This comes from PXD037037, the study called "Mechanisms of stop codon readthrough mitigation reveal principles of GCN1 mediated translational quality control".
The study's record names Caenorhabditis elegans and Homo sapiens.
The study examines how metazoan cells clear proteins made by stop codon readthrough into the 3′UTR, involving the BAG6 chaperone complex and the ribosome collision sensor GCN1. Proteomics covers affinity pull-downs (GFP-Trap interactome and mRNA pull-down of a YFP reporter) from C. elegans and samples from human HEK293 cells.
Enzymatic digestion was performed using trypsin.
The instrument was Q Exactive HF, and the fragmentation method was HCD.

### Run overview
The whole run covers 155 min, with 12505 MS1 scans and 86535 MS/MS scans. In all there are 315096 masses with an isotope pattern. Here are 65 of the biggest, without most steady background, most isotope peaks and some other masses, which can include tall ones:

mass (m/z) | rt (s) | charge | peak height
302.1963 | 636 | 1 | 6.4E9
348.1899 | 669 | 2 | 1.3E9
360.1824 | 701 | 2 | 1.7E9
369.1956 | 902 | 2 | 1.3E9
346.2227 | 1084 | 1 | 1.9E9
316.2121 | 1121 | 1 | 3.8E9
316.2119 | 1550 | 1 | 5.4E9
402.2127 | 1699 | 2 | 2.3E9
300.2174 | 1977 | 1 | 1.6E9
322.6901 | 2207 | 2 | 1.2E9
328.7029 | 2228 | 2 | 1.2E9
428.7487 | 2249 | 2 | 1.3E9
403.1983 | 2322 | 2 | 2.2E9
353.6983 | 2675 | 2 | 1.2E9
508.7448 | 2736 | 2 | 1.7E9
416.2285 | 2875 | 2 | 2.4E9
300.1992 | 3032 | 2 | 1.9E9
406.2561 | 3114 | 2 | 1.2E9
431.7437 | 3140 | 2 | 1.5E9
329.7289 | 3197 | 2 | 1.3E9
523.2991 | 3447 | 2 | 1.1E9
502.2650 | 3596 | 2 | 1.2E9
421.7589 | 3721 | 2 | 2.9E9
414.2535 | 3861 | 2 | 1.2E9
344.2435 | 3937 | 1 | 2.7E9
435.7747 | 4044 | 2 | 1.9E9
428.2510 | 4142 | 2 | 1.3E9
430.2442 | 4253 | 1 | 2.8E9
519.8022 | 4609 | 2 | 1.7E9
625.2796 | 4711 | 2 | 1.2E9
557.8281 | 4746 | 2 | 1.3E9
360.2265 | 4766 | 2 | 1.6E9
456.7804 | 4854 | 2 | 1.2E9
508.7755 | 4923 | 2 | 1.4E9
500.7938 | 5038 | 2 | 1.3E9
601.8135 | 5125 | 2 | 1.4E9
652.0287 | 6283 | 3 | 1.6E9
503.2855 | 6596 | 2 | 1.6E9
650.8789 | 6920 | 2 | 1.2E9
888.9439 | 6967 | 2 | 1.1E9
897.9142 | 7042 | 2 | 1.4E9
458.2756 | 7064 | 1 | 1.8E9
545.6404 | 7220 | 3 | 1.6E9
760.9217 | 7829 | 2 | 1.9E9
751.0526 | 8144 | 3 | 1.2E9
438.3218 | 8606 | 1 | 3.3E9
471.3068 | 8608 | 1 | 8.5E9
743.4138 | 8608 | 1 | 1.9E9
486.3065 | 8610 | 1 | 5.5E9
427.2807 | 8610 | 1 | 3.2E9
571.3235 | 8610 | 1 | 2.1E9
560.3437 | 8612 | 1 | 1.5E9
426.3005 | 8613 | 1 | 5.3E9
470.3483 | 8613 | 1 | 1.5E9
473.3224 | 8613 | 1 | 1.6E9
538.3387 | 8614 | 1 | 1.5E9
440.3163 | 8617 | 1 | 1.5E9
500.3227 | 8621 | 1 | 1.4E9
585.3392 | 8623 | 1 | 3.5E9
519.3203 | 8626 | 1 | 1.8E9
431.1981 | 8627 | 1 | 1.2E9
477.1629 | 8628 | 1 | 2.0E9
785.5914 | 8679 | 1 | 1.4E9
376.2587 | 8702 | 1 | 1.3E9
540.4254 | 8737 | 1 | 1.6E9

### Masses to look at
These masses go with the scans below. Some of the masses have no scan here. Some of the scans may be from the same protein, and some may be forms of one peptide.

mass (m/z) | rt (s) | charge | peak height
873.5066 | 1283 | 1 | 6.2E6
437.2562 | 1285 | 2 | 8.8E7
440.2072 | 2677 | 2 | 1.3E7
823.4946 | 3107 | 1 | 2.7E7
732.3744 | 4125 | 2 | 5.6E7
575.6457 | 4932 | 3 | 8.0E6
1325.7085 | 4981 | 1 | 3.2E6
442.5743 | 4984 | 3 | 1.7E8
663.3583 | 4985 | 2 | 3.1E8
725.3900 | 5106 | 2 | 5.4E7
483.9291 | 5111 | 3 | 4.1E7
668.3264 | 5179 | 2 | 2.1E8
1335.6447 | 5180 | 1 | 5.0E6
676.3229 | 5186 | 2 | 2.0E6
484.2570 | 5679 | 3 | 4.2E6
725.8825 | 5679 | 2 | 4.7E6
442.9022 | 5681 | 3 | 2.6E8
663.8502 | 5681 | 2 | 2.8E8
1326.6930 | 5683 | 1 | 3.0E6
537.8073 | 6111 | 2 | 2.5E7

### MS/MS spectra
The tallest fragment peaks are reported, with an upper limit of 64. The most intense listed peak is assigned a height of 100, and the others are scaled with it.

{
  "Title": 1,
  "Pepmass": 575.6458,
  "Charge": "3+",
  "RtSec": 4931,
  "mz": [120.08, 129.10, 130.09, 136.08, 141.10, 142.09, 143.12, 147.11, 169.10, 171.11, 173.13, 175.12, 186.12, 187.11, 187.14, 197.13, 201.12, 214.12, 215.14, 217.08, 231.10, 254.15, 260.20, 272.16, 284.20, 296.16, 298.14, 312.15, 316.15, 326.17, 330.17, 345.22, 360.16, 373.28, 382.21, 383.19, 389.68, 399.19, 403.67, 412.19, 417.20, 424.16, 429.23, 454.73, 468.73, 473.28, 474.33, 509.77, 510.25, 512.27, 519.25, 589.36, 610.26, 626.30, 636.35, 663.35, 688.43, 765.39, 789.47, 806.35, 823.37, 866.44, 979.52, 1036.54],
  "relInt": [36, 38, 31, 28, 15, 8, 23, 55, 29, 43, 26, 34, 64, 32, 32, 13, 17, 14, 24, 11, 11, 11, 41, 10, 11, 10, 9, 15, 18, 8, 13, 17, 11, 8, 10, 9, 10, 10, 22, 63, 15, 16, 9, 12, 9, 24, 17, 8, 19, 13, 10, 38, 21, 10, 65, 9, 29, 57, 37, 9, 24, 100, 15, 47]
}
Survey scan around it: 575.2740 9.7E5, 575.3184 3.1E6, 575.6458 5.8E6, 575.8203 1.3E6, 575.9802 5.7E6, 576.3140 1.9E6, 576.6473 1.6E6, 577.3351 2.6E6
Assignment: NVK[Carboxymethyl]HNGDLTVDTIIK - moderate
Protein: Large ribosomal subunit protein uL11 (rpl-12, P61866), if the peptide is right
Fragment ions: y1-18 129.10 | y1-17 130.09 | y1 147.11 | a2 186.12 | y3^2 187.14 | b2 214.12 | y2 260.20 | int. TVD-18 298.14 | int. DLT-18 312.15 | int. TVD 316.15 | b5^2 326.17 | int. DLT 330.17 | y3 373.28 | b3-18 382.21 | b3-17 383.19 | b7-17^2 403.67 | b7^2 412.19 | int. TVDT 417.20 | int. HNGD 424.16 | int. DLTV 429.23 | b8^2 468.73 | y4 474.33 | b9-18^2 510.25 | b9^2 519.25 | y5 589.36 | b11^2 626.30 | y12^2 663.35 | y6 688.43 | y7 789.47 | b7-17 806.35 | b7 823.37

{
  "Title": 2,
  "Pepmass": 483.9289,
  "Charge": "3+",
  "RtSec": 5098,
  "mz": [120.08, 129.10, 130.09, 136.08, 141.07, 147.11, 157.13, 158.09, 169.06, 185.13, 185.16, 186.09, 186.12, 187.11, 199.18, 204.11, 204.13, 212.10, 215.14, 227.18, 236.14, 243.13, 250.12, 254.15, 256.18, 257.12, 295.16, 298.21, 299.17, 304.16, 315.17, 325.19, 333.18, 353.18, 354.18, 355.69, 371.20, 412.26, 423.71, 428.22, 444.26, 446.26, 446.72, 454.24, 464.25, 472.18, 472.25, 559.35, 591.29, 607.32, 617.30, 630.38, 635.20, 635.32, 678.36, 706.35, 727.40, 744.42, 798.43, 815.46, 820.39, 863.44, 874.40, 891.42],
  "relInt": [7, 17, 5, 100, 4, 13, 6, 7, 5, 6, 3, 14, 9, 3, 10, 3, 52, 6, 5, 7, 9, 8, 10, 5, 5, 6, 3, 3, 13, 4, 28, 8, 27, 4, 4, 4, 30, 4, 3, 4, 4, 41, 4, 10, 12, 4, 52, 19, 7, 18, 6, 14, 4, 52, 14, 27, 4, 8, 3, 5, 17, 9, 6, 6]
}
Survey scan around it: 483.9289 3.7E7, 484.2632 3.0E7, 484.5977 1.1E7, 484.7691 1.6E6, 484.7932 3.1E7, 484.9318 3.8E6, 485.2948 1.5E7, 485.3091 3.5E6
Assignment: RVDTYANALLEGK - very strong
Protein: KASH (Klarsicht/ANC-1/Syne Homology) Domain Protein (kdp-1, Q95PZ1)
Fragment ions: b2-17^2 120.08 | y1-18 129.10 | y1-17 130.09 | imm(Y) 136.08 | y1 147.11 | int. AL-28 157.13 | int. AN-28 158.09 | int. AL 185.13 | int. AN 186.09 | y2-18 186.12 | y2-17 187.11 | int. LL-28 199.18 | y2 204.13 | int. LE-28 215.14 | int. LL 227.18 | int. LE 243.13 | b2 256.18 | int. ANA 257.12 | int. ALL 298.21 | int. NAL 299.17 | y3-18 315.17 | y3 333.18 | b3-17 354.18 | b3 371.20 | int. NALL 412.26 | a4 444.26 | y4 446.26 | b4-18 454.24 | b4 472.25 | y5 559.35 | a5 607.32 | b5-18 617.30 | y6 630.38 | b5 635.32 | a6 678.36 | b6 706.35 | y7-17 727.40 | y7 744.42 | y8 815.46 | b7 820.39

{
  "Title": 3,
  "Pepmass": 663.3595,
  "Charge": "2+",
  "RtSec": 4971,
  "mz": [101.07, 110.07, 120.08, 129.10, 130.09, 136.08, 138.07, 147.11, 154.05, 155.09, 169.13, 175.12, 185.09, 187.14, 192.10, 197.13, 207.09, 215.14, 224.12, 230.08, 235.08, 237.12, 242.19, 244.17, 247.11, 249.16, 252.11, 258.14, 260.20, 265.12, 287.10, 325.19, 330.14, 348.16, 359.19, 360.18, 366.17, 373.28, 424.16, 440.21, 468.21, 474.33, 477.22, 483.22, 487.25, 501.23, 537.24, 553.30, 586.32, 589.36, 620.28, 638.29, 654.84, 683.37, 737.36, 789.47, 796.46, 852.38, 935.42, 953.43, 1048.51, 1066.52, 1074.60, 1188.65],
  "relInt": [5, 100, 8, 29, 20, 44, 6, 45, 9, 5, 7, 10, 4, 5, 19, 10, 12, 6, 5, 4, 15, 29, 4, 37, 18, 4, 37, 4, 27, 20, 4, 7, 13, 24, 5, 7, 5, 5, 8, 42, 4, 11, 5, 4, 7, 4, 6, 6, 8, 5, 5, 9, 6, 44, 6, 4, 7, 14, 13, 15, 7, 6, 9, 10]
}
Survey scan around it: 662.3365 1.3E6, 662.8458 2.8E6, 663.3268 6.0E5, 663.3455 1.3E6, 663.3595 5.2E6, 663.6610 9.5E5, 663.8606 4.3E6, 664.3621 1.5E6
Assignment: HNGDLTVDTIIK - very strong
Protein: Large ribosomal subunit protein uL11 (rpl-12, P61866)
Fragment ions: imm(H) 110.07 | y1-18 129.10 | y1-17 130.09 | y1 147.11 | int. LT-28 187.14 | int. LT-18 197.13 | int. LT 215.14 | a2 224.12 | b2-17 235.08 | y2-18 242.19 | b2 252.11 | y2 260.20 | int. NGD 287.10 | b7-18^2 360.18 | y3 373.28 | b4 424.16 | b9-18^2 468.21 | y4 474.33 | b9^2 477.22 | b5 537.24 | y11-17^2 586.32 | y5 589.36 | b6-18 620.28 | b6 638.29 | p-17^2 654.84 | b7 737.36 | y7 789.47 | b8 852.38 | b9-18 935.42 | b9 953.43 | b10-18 1048.51 | b10 1066.52 | y10 1074.60 | y11 1188.65

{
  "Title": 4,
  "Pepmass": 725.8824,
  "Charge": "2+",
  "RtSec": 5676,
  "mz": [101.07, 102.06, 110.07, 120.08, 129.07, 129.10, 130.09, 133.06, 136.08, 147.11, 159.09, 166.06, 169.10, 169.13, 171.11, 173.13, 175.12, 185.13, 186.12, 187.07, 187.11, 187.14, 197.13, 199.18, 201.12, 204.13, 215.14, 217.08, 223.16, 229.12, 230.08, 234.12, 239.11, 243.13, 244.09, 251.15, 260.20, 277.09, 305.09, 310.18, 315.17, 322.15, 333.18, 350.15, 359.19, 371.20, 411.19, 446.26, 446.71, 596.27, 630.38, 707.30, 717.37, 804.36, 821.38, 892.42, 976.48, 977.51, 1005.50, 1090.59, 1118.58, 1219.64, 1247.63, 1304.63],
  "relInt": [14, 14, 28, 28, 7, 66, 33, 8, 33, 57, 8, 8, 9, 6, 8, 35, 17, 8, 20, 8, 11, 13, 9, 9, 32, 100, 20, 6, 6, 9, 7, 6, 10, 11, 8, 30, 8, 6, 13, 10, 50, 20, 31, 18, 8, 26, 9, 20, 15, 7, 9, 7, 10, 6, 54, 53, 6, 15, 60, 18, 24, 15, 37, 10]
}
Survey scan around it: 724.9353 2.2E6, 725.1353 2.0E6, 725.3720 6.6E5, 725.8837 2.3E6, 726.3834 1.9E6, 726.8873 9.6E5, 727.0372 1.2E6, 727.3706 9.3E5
Relative to scan 2, this peptide measures about 0.99 Da heavier. Recurring here: that scan's b3, y1, y2, y3, y4 and y6. Moved by the same mass: scan 2's b7 to 821.38.
Assignment: RVDTYAN[Deamidated]ALLEGK - strong
Protein: KASH (Klarsicht/ANC-1/Syne Homology) Domain Protein (kdp-1, Q95PZ1)
Fragment ions: imm(E) 102.06 | y1-18 129.10 | y1-17 130.09 | imm(Y) 136.08 | y1 147.11 | int. AL 185.13 | y2-18 186.12 | int. AN[Deamidated] 187.07 | y2-17 187.11 | y2 204.13 | int. LE-28 215.14 | int. DT 217.08 | int. LE 243.13 | y3-18 315.17 | y3 333.18 | b3 371.20 | b7^2 411.19 | y4 446.26 | b8^2 446.71 | y6 630.38 | p-17^2 717.37 | b7-17 804.36 | b7 821.38 | b8 892.42 | a9 977.51 | b9 1005.50 | a10 1090.59 | b10 1118.58 | b11 1247.63

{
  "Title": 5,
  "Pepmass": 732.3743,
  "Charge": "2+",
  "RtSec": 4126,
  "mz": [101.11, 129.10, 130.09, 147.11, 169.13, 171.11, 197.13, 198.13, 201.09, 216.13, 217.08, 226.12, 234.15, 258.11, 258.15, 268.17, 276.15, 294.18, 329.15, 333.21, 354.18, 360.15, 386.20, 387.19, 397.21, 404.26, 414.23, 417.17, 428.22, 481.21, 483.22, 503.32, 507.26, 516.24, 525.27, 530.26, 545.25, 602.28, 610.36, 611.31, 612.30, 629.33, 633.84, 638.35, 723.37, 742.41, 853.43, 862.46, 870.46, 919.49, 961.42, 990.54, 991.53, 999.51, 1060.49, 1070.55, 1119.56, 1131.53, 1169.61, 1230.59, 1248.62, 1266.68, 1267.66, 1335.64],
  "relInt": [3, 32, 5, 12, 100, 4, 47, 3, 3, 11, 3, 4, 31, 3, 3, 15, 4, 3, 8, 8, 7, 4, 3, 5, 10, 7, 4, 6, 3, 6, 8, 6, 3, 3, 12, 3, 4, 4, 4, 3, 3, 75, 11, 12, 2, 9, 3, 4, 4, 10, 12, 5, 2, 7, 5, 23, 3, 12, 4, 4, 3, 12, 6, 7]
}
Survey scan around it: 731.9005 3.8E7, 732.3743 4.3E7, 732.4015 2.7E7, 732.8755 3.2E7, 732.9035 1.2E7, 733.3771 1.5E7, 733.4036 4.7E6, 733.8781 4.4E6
Assignment: KSEEAGPFDVAVSK - very strong
Protein: KASH (Klarsicht/ANC-1/Syne Homology) Domain Protein (kdp-1, Q95PZ1)
Fragment ions: a1 101.11 | y1-18 129.10 | y1-17 130.09 | y1 147.11 | b2-18 198.13 | b2 216.13 | int. AGP 226.12 | y2 234.15 | int. EAG 258.11 | int. AVS 258.15 | y3 333.21 | int. PFD 360.15 | int. GPFD 417.17 | b9^2 481.21 | y5 503.32 | int. PFDVA 530.26 | b5 545.25 | b6 602.28 | int. PFDVAV 629.33 | p-18^2 723.37 | y8 862.46 | y9 919.49 | b9 961.42 | y10 990.54 | b10 1060.49 | y11 1119.56 | b11 1131.53 | b12 1230.59 | y12 1248.62 | y13 1335.64

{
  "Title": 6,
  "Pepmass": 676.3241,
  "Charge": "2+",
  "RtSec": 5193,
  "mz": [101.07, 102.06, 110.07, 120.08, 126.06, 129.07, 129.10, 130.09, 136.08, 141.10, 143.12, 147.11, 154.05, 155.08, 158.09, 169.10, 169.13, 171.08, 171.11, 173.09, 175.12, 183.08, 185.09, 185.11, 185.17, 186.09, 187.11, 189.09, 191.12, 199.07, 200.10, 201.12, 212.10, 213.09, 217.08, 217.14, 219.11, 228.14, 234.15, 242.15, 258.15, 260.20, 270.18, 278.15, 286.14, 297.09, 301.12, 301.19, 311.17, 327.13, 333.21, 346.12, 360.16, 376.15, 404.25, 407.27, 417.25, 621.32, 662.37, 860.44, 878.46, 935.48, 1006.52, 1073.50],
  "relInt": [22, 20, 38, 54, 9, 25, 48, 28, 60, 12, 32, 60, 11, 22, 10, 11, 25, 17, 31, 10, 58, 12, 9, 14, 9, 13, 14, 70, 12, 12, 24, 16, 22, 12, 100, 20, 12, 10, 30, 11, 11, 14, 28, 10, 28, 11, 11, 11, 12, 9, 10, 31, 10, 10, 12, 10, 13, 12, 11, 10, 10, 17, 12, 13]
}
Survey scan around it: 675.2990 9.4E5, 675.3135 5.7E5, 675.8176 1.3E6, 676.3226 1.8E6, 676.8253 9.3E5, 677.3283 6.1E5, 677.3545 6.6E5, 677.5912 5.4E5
Against scan 5, this peptide measures about 112.10 Da lighter. Shared peaks include that scan's y1, y2 and y3. Moved by the same mass: scan 5's y10 to 878.46 (y8 here).
Assignment: SEEAGP[Oxidation]FDVAVSK - moderate
Protein: KASH (Klarsicht/ANC-1/Syne Homology) Domain Protein (kdp-1, Q95PZ1), if the peptide is right
Fragment ions: imm(E) 102.06 | imm(F) 120.08 | y1-18 129.10 | y1-17 130.09 | y1 147.11 | a2 189.09 | b2-18 199.07 | b2 217.08 | y2 234.15 | int. AVS 258.15 | int. VAV 270.18 | int. DVA 286.14 | y3 333.21 | b3 346.12 | int. P[Oxidation]FD 376.15 | y4 404.25 | y8-18 860.44 | y8 878.46 | y9 935.48 | y10 1006.52

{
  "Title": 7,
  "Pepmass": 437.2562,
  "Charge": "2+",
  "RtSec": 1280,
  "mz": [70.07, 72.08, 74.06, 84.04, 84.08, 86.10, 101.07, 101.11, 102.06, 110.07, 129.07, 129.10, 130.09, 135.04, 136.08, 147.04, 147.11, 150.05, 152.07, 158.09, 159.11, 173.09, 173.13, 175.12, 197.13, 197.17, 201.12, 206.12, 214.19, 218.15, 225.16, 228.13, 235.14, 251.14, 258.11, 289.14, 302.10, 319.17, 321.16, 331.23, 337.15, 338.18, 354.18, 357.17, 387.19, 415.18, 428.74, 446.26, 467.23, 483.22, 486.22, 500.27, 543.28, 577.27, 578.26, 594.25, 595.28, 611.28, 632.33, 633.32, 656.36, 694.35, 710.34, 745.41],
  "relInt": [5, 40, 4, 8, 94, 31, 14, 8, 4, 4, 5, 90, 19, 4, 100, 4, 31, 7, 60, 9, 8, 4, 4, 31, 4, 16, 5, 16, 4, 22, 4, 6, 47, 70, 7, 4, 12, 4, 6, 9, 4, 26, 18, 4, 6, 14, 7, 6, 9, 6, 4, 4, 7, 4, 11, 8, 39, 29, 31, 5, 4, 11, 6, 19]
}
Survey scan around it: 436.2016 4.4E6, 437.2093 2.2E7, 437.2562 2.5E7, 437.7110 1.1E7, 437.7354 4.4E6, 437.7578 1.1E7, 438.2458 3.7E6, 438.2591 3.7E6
Assignment: KIGEDIAK - very strong
Protein: Large ribosomal subunit protein uL11 (rpl-12, P61866)
Fragment ions: imm(E-18) 84.04 | imm(K-17) 84.08 | imm(L/I) 86.10 | a1 101.11 | imm(E) 102.06 | y1-18 129.10 | y1-17 130.09 | y1 147.11 | y2-17 201.12 | b4-17^2 206.12 | a2 214.19 | y2 218.15 | b2-17 225.16 | int. GED 302.10 | y3 331.23 | int. IGED 415.18 | p-17^2 428.74 | y4 446.26 | b5 543.28 | y6 632.33 | b6 656.36 | y7 745.41

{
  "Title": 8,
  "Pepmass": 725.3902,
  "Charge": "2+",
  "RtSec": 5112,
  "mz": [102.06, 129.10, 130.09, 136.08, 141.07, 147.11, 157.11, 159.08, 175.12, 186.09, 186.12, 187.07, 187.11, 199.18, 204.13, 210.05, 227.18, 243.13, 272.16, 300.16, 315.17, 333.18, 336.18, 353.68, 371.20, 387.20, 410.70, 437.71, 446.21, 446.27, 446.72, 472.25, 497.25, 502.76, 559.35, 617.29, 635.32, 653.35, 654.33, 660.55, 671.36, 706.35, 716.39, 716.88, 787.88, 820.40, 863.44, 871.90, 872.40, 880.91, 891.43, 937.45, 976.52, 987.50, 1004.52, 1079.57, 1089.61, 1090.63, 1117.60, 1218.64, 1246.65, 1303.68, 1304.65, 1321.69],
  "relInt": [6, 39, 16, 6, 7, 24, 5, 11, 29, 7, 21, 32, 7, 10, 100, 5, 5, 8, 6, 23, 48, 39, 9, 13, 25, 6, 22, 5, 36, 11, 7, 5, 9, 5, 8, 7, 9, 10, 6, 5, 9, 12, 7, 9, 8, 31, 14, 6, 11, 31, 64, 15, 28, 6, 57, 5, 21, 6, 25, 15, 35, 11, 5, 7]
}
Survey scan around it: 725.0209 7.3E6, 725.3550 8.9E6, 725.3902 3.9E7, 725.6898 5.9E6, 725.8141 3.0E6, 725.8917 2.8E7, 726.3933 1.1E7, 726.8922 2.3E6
Same neutral mass as scan 2, at another charge and at about the same time. The peaks in common include that scan's b4, b5, b6, b7, y1, y2, y3 and y5.
Assignment: RVDTYANALLEGK - very strong
Protein: KASH (Klarsicht/ANC-1/Syne Homology) Domain Protein (kdp-1, Q95PZ1)
Fragment ions: imm(E) 102.06 | y1-18 129.10 | y1-17 130.09 | imm(Y) 136.08 | y1 147.11 | int. EG-28 159.08 | int. AN 186.09 | y2-18 186.12 | int. EG 187.07 | y2-17 187.11 | int. LL-28 199.18 | y2 204.13 | int. LL 227.18 | int. LE 243.13 | int. LEG 300.16 | y3-18 315.17 | y3 333.18 | b6^2 353.68 | b3 371.20 | b7^2 410.70 | b8-17^2 437.71 | b4 472.25 | b9^2 502.76 | y5 559.35 | b5 635.32 | b6 706.35 | p-18^2 716.39 | p-17^2 716.88 | b7 820.40 | a8 863.44 | b8 891.43 | a9 976.52 | b9 1004.52 | y10 1079.57 | a10 1089.61 | b10 1117.60 | a11 1218.64 | b11 1246.65 | b12 1303.68

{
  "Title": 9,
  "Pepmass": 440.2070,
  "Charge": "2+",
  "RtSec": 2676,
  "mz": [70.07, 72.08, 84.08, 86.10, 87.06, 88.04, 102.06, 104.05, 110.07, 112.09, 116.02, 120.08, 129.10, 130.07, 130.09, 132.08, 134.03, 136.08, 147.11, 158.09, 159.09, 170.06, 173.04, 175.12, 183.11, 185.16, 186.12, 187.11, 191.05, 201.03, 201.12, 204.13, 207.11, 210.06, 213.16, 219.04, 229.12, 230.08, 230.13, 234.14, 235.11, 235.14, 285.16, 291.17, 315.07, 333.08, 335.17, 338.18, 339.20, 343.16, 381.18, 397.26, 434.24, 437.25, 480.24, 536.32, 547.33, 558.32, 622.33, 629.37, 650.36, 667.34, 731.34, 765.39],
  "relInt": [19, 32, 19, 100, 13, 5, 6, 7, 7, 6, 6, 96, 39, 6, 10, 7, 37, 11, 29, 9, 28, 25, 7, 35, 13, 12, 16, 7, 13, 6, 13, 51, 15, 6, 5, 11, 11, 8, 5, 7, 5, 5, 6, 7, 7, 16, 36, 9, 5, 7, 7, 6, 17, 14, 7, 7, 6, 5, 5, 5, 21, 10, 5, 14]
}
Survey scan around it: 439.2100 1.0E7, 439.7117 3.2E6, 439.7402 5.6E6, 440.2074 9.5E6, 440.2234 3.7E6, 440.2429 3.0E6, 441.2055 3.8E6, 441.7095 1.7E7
Assignment: C[Carbamidomethyl]GN[Deamidated]LVMGK - strong
Protein: KASH (Klarsicht/ANC-1/Syne Homology) Domain Protein (kdp-1, Q95PZ1)
Fragment ions: imm(V) 72.08 | imm(K-17) 84.08 | imm(L/I) 86.10 | imm(M) 104.05 | y1-18 129.10 | y1-17 130.09 | y1 147.11 | y2-18 186.12 | y2-17 187.11 | y2 204.13 | b3-18 315.07 | b3 333.08 | y3 335.17 | y4 434.24 | y5 547.33

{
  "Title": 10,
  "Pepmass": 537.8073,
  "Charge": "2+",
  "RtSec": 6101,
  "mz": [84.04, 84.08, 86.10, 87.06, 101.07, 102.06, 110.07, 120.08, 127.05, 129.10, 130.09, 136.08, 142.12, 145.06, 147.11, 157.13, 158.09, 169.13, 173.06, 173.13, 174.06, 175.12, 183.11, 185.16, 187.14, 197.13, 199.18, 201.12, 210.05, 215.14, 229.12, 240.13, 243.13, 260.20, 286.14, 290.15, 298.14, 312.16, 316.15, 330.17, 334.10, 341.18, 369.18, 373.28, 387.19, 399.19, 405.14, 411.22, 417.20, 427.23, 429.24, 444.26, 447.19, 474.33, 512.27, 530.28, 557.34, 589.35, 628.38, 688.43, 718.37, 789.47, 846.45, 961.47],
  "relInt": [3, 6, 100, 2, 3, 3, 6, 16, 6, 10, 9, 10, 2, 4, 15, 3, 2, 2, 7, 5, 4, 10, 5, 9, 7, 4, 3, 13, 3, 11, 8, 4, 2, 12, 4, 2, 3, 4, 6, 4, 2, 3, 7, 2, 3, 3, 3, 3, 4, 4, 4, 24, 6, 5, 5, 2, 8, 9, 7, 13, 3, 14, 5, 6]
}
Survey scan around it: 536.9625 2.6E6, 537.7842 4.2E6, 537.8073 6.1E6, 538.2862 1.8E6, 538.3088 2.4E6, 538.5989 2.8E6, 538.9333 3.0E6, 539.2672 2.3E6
Relative to scan 3, the neutral mass is about 251.10 Da lighter. Recurring here: scan 3's y1, y2, y3, y4, y5 and y7. Shifted by that mass: scan 3's b4 to 173.06 (b2 here), b5 to 286.14 (b3 here), b6 to 387.19 (b4 here).
Assignment: GDLTVDTIIK - very strong
Protein: Large ribosomal subunit protein uL11 (rpl-12, P61866)
Fragment ions: imm(K-17) 84.08 | imm(L/I) 86.10 | y1-18 129.10 | y1-17 130.09 | a2 145.06 | y1 147.11 | b2 173.06 | int. TV-28 173.13 | int. TV-18 183.11 | int. LT-28 187.14 | int. LT-18 197.13 | int. TV 201.12 | int. LT 215.14 | int. DL 229.12 | y2 260.20 | b3 286.14 | int. TVD-18 298.14 | int. DLT-18 312.16 | int. TVD 316.15 | int. DLT 330.17 | b4-18 369.18 | y3 373.28 | b4 387.19 | int. TVDT 417.20 | int. DLTV 429.24 | y4 474.33 | y5 589.35 | y6 688.43 | y7 789.47

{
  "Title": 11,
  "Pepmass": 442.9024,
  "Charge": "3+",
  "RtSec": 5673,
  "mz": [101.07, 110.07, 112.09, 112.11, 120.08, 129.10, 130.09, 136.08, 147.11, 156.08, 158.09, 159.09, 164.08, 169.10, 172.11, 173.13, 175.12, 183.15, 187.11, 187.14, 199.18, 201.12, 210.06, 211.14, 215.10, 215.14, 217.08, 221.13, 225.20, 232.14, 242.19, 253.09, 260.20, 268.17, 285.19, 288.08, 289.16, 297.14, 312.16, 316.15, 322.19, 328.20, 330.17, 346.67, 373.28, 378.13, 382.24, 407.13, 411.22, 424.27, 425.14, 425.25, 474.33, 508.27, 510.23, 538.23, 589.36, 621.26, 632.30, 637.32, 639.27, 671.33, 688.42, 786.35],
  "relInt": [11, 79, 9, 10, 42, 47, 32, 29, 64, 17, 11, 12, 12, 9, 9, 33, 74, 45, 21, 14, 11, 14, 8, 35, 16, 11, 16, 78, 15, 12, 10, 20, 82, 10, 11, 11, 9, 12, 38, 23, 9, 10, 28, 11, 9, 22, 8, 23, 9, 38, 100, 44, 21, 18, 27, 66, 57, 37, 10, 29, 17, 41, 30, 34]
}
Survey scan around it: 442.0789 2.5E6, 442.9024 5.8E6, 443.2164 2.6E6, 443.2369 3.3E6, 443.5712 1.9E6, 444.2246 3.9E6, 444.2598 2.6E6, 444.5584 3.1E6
Compared with scan 3, the neutral mass is about 0.98 Da heavier. Recurring here: that scan's y1, y2, y3, y4 and y5. Shifted by that mass: that scan's b2 to 253.09, b4 to 425.14, b5 to 538.23, b6 to 639.27.
Assignment: HN[Deamidated]GDLTVDTIIK - very strong
Protein: Large ribosomal subunit protein uL11 (rpl-12, P61866)
Fragment ions: imm(H) 110.07 | y1-18 129.10 | y1-17 130.09 | y1 147.11 | y3^2 187.14 | y2-18 242.19 | b2 253.09 | y2 260.20 | int. N[Deamidated]GD 288.08 | int. DLT-18 312.16 | int. TVD 316.15 | int. DLT 330.17 | y3 373.28 | b4-18 407.13 | b4 425.14 | y4 474.33 | a5 510.23 | b5 538.23 | y5 589.36 | b6-18 621.26 | b6 639.27 | y6 688.42

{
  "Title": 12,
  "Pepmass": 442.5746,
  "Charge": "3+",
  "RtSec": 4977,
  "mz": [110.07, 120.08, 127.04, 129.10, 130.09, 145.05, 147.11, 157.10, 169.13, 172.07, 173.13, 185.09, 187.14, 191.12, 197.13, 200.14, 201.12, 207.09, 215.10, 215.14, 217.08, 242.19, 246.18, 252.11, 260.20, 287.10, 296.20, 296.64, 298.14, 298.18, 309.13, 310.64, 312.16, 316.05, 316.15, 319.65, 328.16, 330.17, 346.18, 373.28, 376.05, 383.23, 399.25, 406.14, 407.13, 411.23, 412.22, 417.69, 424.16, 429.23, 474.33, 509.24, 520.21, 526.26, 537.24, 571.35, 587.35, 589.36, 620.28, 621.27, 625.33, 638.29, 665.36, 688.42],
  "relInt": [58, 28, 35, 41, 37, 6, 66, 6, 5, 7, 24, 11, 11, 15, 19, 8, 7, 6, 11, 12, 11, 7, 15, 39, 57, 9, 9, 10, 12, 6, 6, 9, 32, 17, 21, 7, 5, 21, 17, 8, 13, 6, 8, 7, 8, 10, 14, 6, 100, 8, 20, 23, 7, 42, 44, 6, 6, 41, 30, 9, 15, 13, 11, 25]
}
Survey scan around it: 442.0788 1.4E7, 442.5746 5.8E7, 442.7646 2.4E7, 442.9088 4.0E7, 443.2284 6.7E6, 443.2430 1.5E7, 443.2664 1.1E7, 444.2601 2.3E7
The same neutral mass as scan 3, in a different charge state and at about the same time. Recurring here: that scan's b4, b5, b6, y1, y2, y3, y4 and y5.
Assignment: HNGDLTVDTIIK - very strong
Protein: Large ribosomal subunit protein uL11 (rpl-12, P61866)
Fragment ions: imm(H) 110.07 | y1-18 129.10 | y1-17 130.09 | y1 147.11 | int. NG 172.07 | int. TV-28 173.13 | y3^2 187.14 | int. LT-18 197.13 | int. TV 201.12 | int. VD 215.10 | int. LT 215.14 | int. DT 217.08 | y2-18 242.19 | b2 252.11 | y2 260.20 | int. NGD 287.10 | int. TVD-18 298.14 | b3 309.13 | b6-18^2 310.64 | int. DLT-18 312.16 | int. TVD 316.15 | b6^2 319.65 | int. DLT 330.17 | y3 373.28 | b4-18 406.14 | b4-17 407.13 | b8-18^2 417.69 | b4 424.16 | int. DLTV 429.23 | y4 474.33 | a5 509.24 | b5-17 520.21 | b5 537.24 | y5-18 571.35 | y5 589.36 | b6-18 620.28 | b6 638.29 | y6 688.42

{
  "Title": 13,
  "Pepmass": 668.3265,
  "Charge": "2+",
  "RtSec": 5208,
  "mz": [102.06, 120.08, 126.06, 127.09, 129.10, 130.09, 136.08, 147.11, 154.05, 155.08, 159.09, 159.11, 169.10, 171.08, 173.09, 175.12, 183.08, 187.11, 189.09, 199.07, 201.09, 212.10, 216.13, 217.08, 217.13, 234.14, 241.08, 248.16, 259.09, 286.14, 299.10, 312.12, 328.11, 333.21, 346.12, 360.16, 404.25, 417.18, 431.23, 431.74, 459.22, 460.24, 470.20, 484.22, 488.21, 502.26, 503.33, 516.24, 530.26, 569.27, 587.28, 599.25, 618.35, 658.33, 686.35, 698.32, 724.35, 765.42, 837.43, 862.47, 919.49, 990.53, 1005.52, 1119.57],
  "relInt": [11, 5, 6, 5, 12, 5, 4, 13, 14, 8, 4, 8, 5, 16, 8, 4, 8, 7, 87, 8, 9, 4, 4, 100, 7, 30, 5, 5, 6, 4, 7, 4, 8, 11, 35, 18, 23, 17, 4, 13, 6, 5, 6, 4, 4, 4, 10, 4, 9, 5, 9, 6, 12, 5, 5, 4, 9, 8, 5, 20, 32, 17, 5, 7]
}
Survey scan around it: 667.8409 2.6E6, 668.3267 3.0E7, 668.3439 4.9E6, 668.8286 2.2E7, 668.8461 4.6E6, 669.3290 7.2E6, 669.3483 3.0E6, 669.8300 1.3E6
Relative to scan 5, this peptide measures about 128.10 Da lighter. Recurring here: scan 5's y1, y2, y3, y8, y9, y10 and y11.
Assignment: SEEAGPFDVAVSK - very strong
Protein: KASH (Klarsicht/ANC-1/Syne Homology) Domain Protein (kdp-1, Q95PZ1)
Fragment ions: imm(E) 102.06 | imm(F) 120.08 | int. GP-28 127.09 | y1-18 129.10 | y1-17 130.09 | y1 147.11 | int. GP 155.08 | int. VS-28 159.11 | int. VS-18 169.10 | int. EA-28 173.09 | int. EA-18 183.08 | int. VS 187.11 | a2 189.09 | b2-18 199.07 | int. EA 201.09 | y2-18 216.13 | b2 217.08 | y2 234.14 | int. EE-18 241.08 | int. EE 259.09 | int. DVA 286.14 | b3-18 328.11 | y3 333.21 | b3 346.12 | int. PFD 360.16 | y4 404.25 | int. GPFD 417.18 | y8^2 431.74 | int. PFDV 459.22 | y9^2 460.24 | int. PFDVA 530.26 | y6 618.35 | y7 765.42 | y8 862.47 | y9 919.49 | y10 990.53 | y11 1119.57

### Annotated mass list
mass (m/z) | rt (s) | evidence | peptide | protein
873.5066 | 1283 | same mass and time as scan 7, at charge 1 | KIGEDIAK | rpl-12
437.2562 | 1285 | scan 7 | KIGEDIAK | rpl-12
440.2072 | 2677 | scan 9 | C[Carbamidomethyl]GN[Deamidated]LVMGK | kdp-1
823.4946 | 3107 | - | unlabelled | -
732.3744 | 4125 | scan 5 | KSEEAGPFDVAVSK | kdp-1
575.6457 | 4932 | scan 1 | NVK[Carboxymethyl]HNGDLTVDTIIK (uncertain) | rpl-12, if the peptide is right
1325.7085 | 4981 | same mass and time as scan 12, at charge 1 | HNGDLTVDTIIK | rpl-12
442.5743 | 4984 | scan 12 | HNGDLTVDTIIK | rpl-12
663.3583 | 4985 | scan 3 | HNGDLTVDTIIK | rpl-12
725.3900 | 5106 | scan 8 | RVDTYANALLEGK | kdp-1
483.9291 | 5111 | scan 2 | RVDTYANALLEGK | kdp-1
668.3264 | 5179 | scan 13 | SEEAGPFDVAVSK | kdp-1
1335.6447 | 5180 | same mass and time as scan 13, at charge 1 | SEEAGPFDVAVSK | kdp-1
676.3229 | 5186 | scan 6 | SEEAGP[Oxidation]FDVAVSK (uncertain) | kdp-1, if the peptide is right
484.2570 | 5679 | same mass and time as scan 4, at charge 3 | RVDTYAN[Deamidated]ALLEGK | kdp-1
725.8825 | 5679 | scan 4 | RVDTYAN[Deamidated]ALLEGK | kdp-1
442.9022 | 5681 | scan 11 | HN[Deamidated]GDLTVDTIIK | rpl-12
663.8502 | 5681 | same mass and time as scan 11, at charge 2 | HN[Deamidated]GDLTVDTIIK | rpl-12
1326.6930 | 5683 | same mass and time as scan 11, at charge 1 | HN[Deamidated]GDLTVDTIIK | rpl-12
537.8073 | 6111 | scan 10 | GDLTVDTIIK | rpl-12

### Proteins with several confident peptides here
- Scans 2, 4, 5, 8, 9 and 13: 4 peptides of KASH (Klarsicht/ANC-1/Syne Homology) Domain Protein (kdp-1, Q95PZ1). These scans cover residues 64-71 and 82-108 of its 145 residues. Scan 6 may belong here too.
- Scans 3, 7, 10, 11 and 12: 3 peptides of Large ribosomal subunit protein uL11 (rpl-12, P61866). These scans cover residues 41-48 and 100-111 of its 165 residues. Scan 1 may belong here too.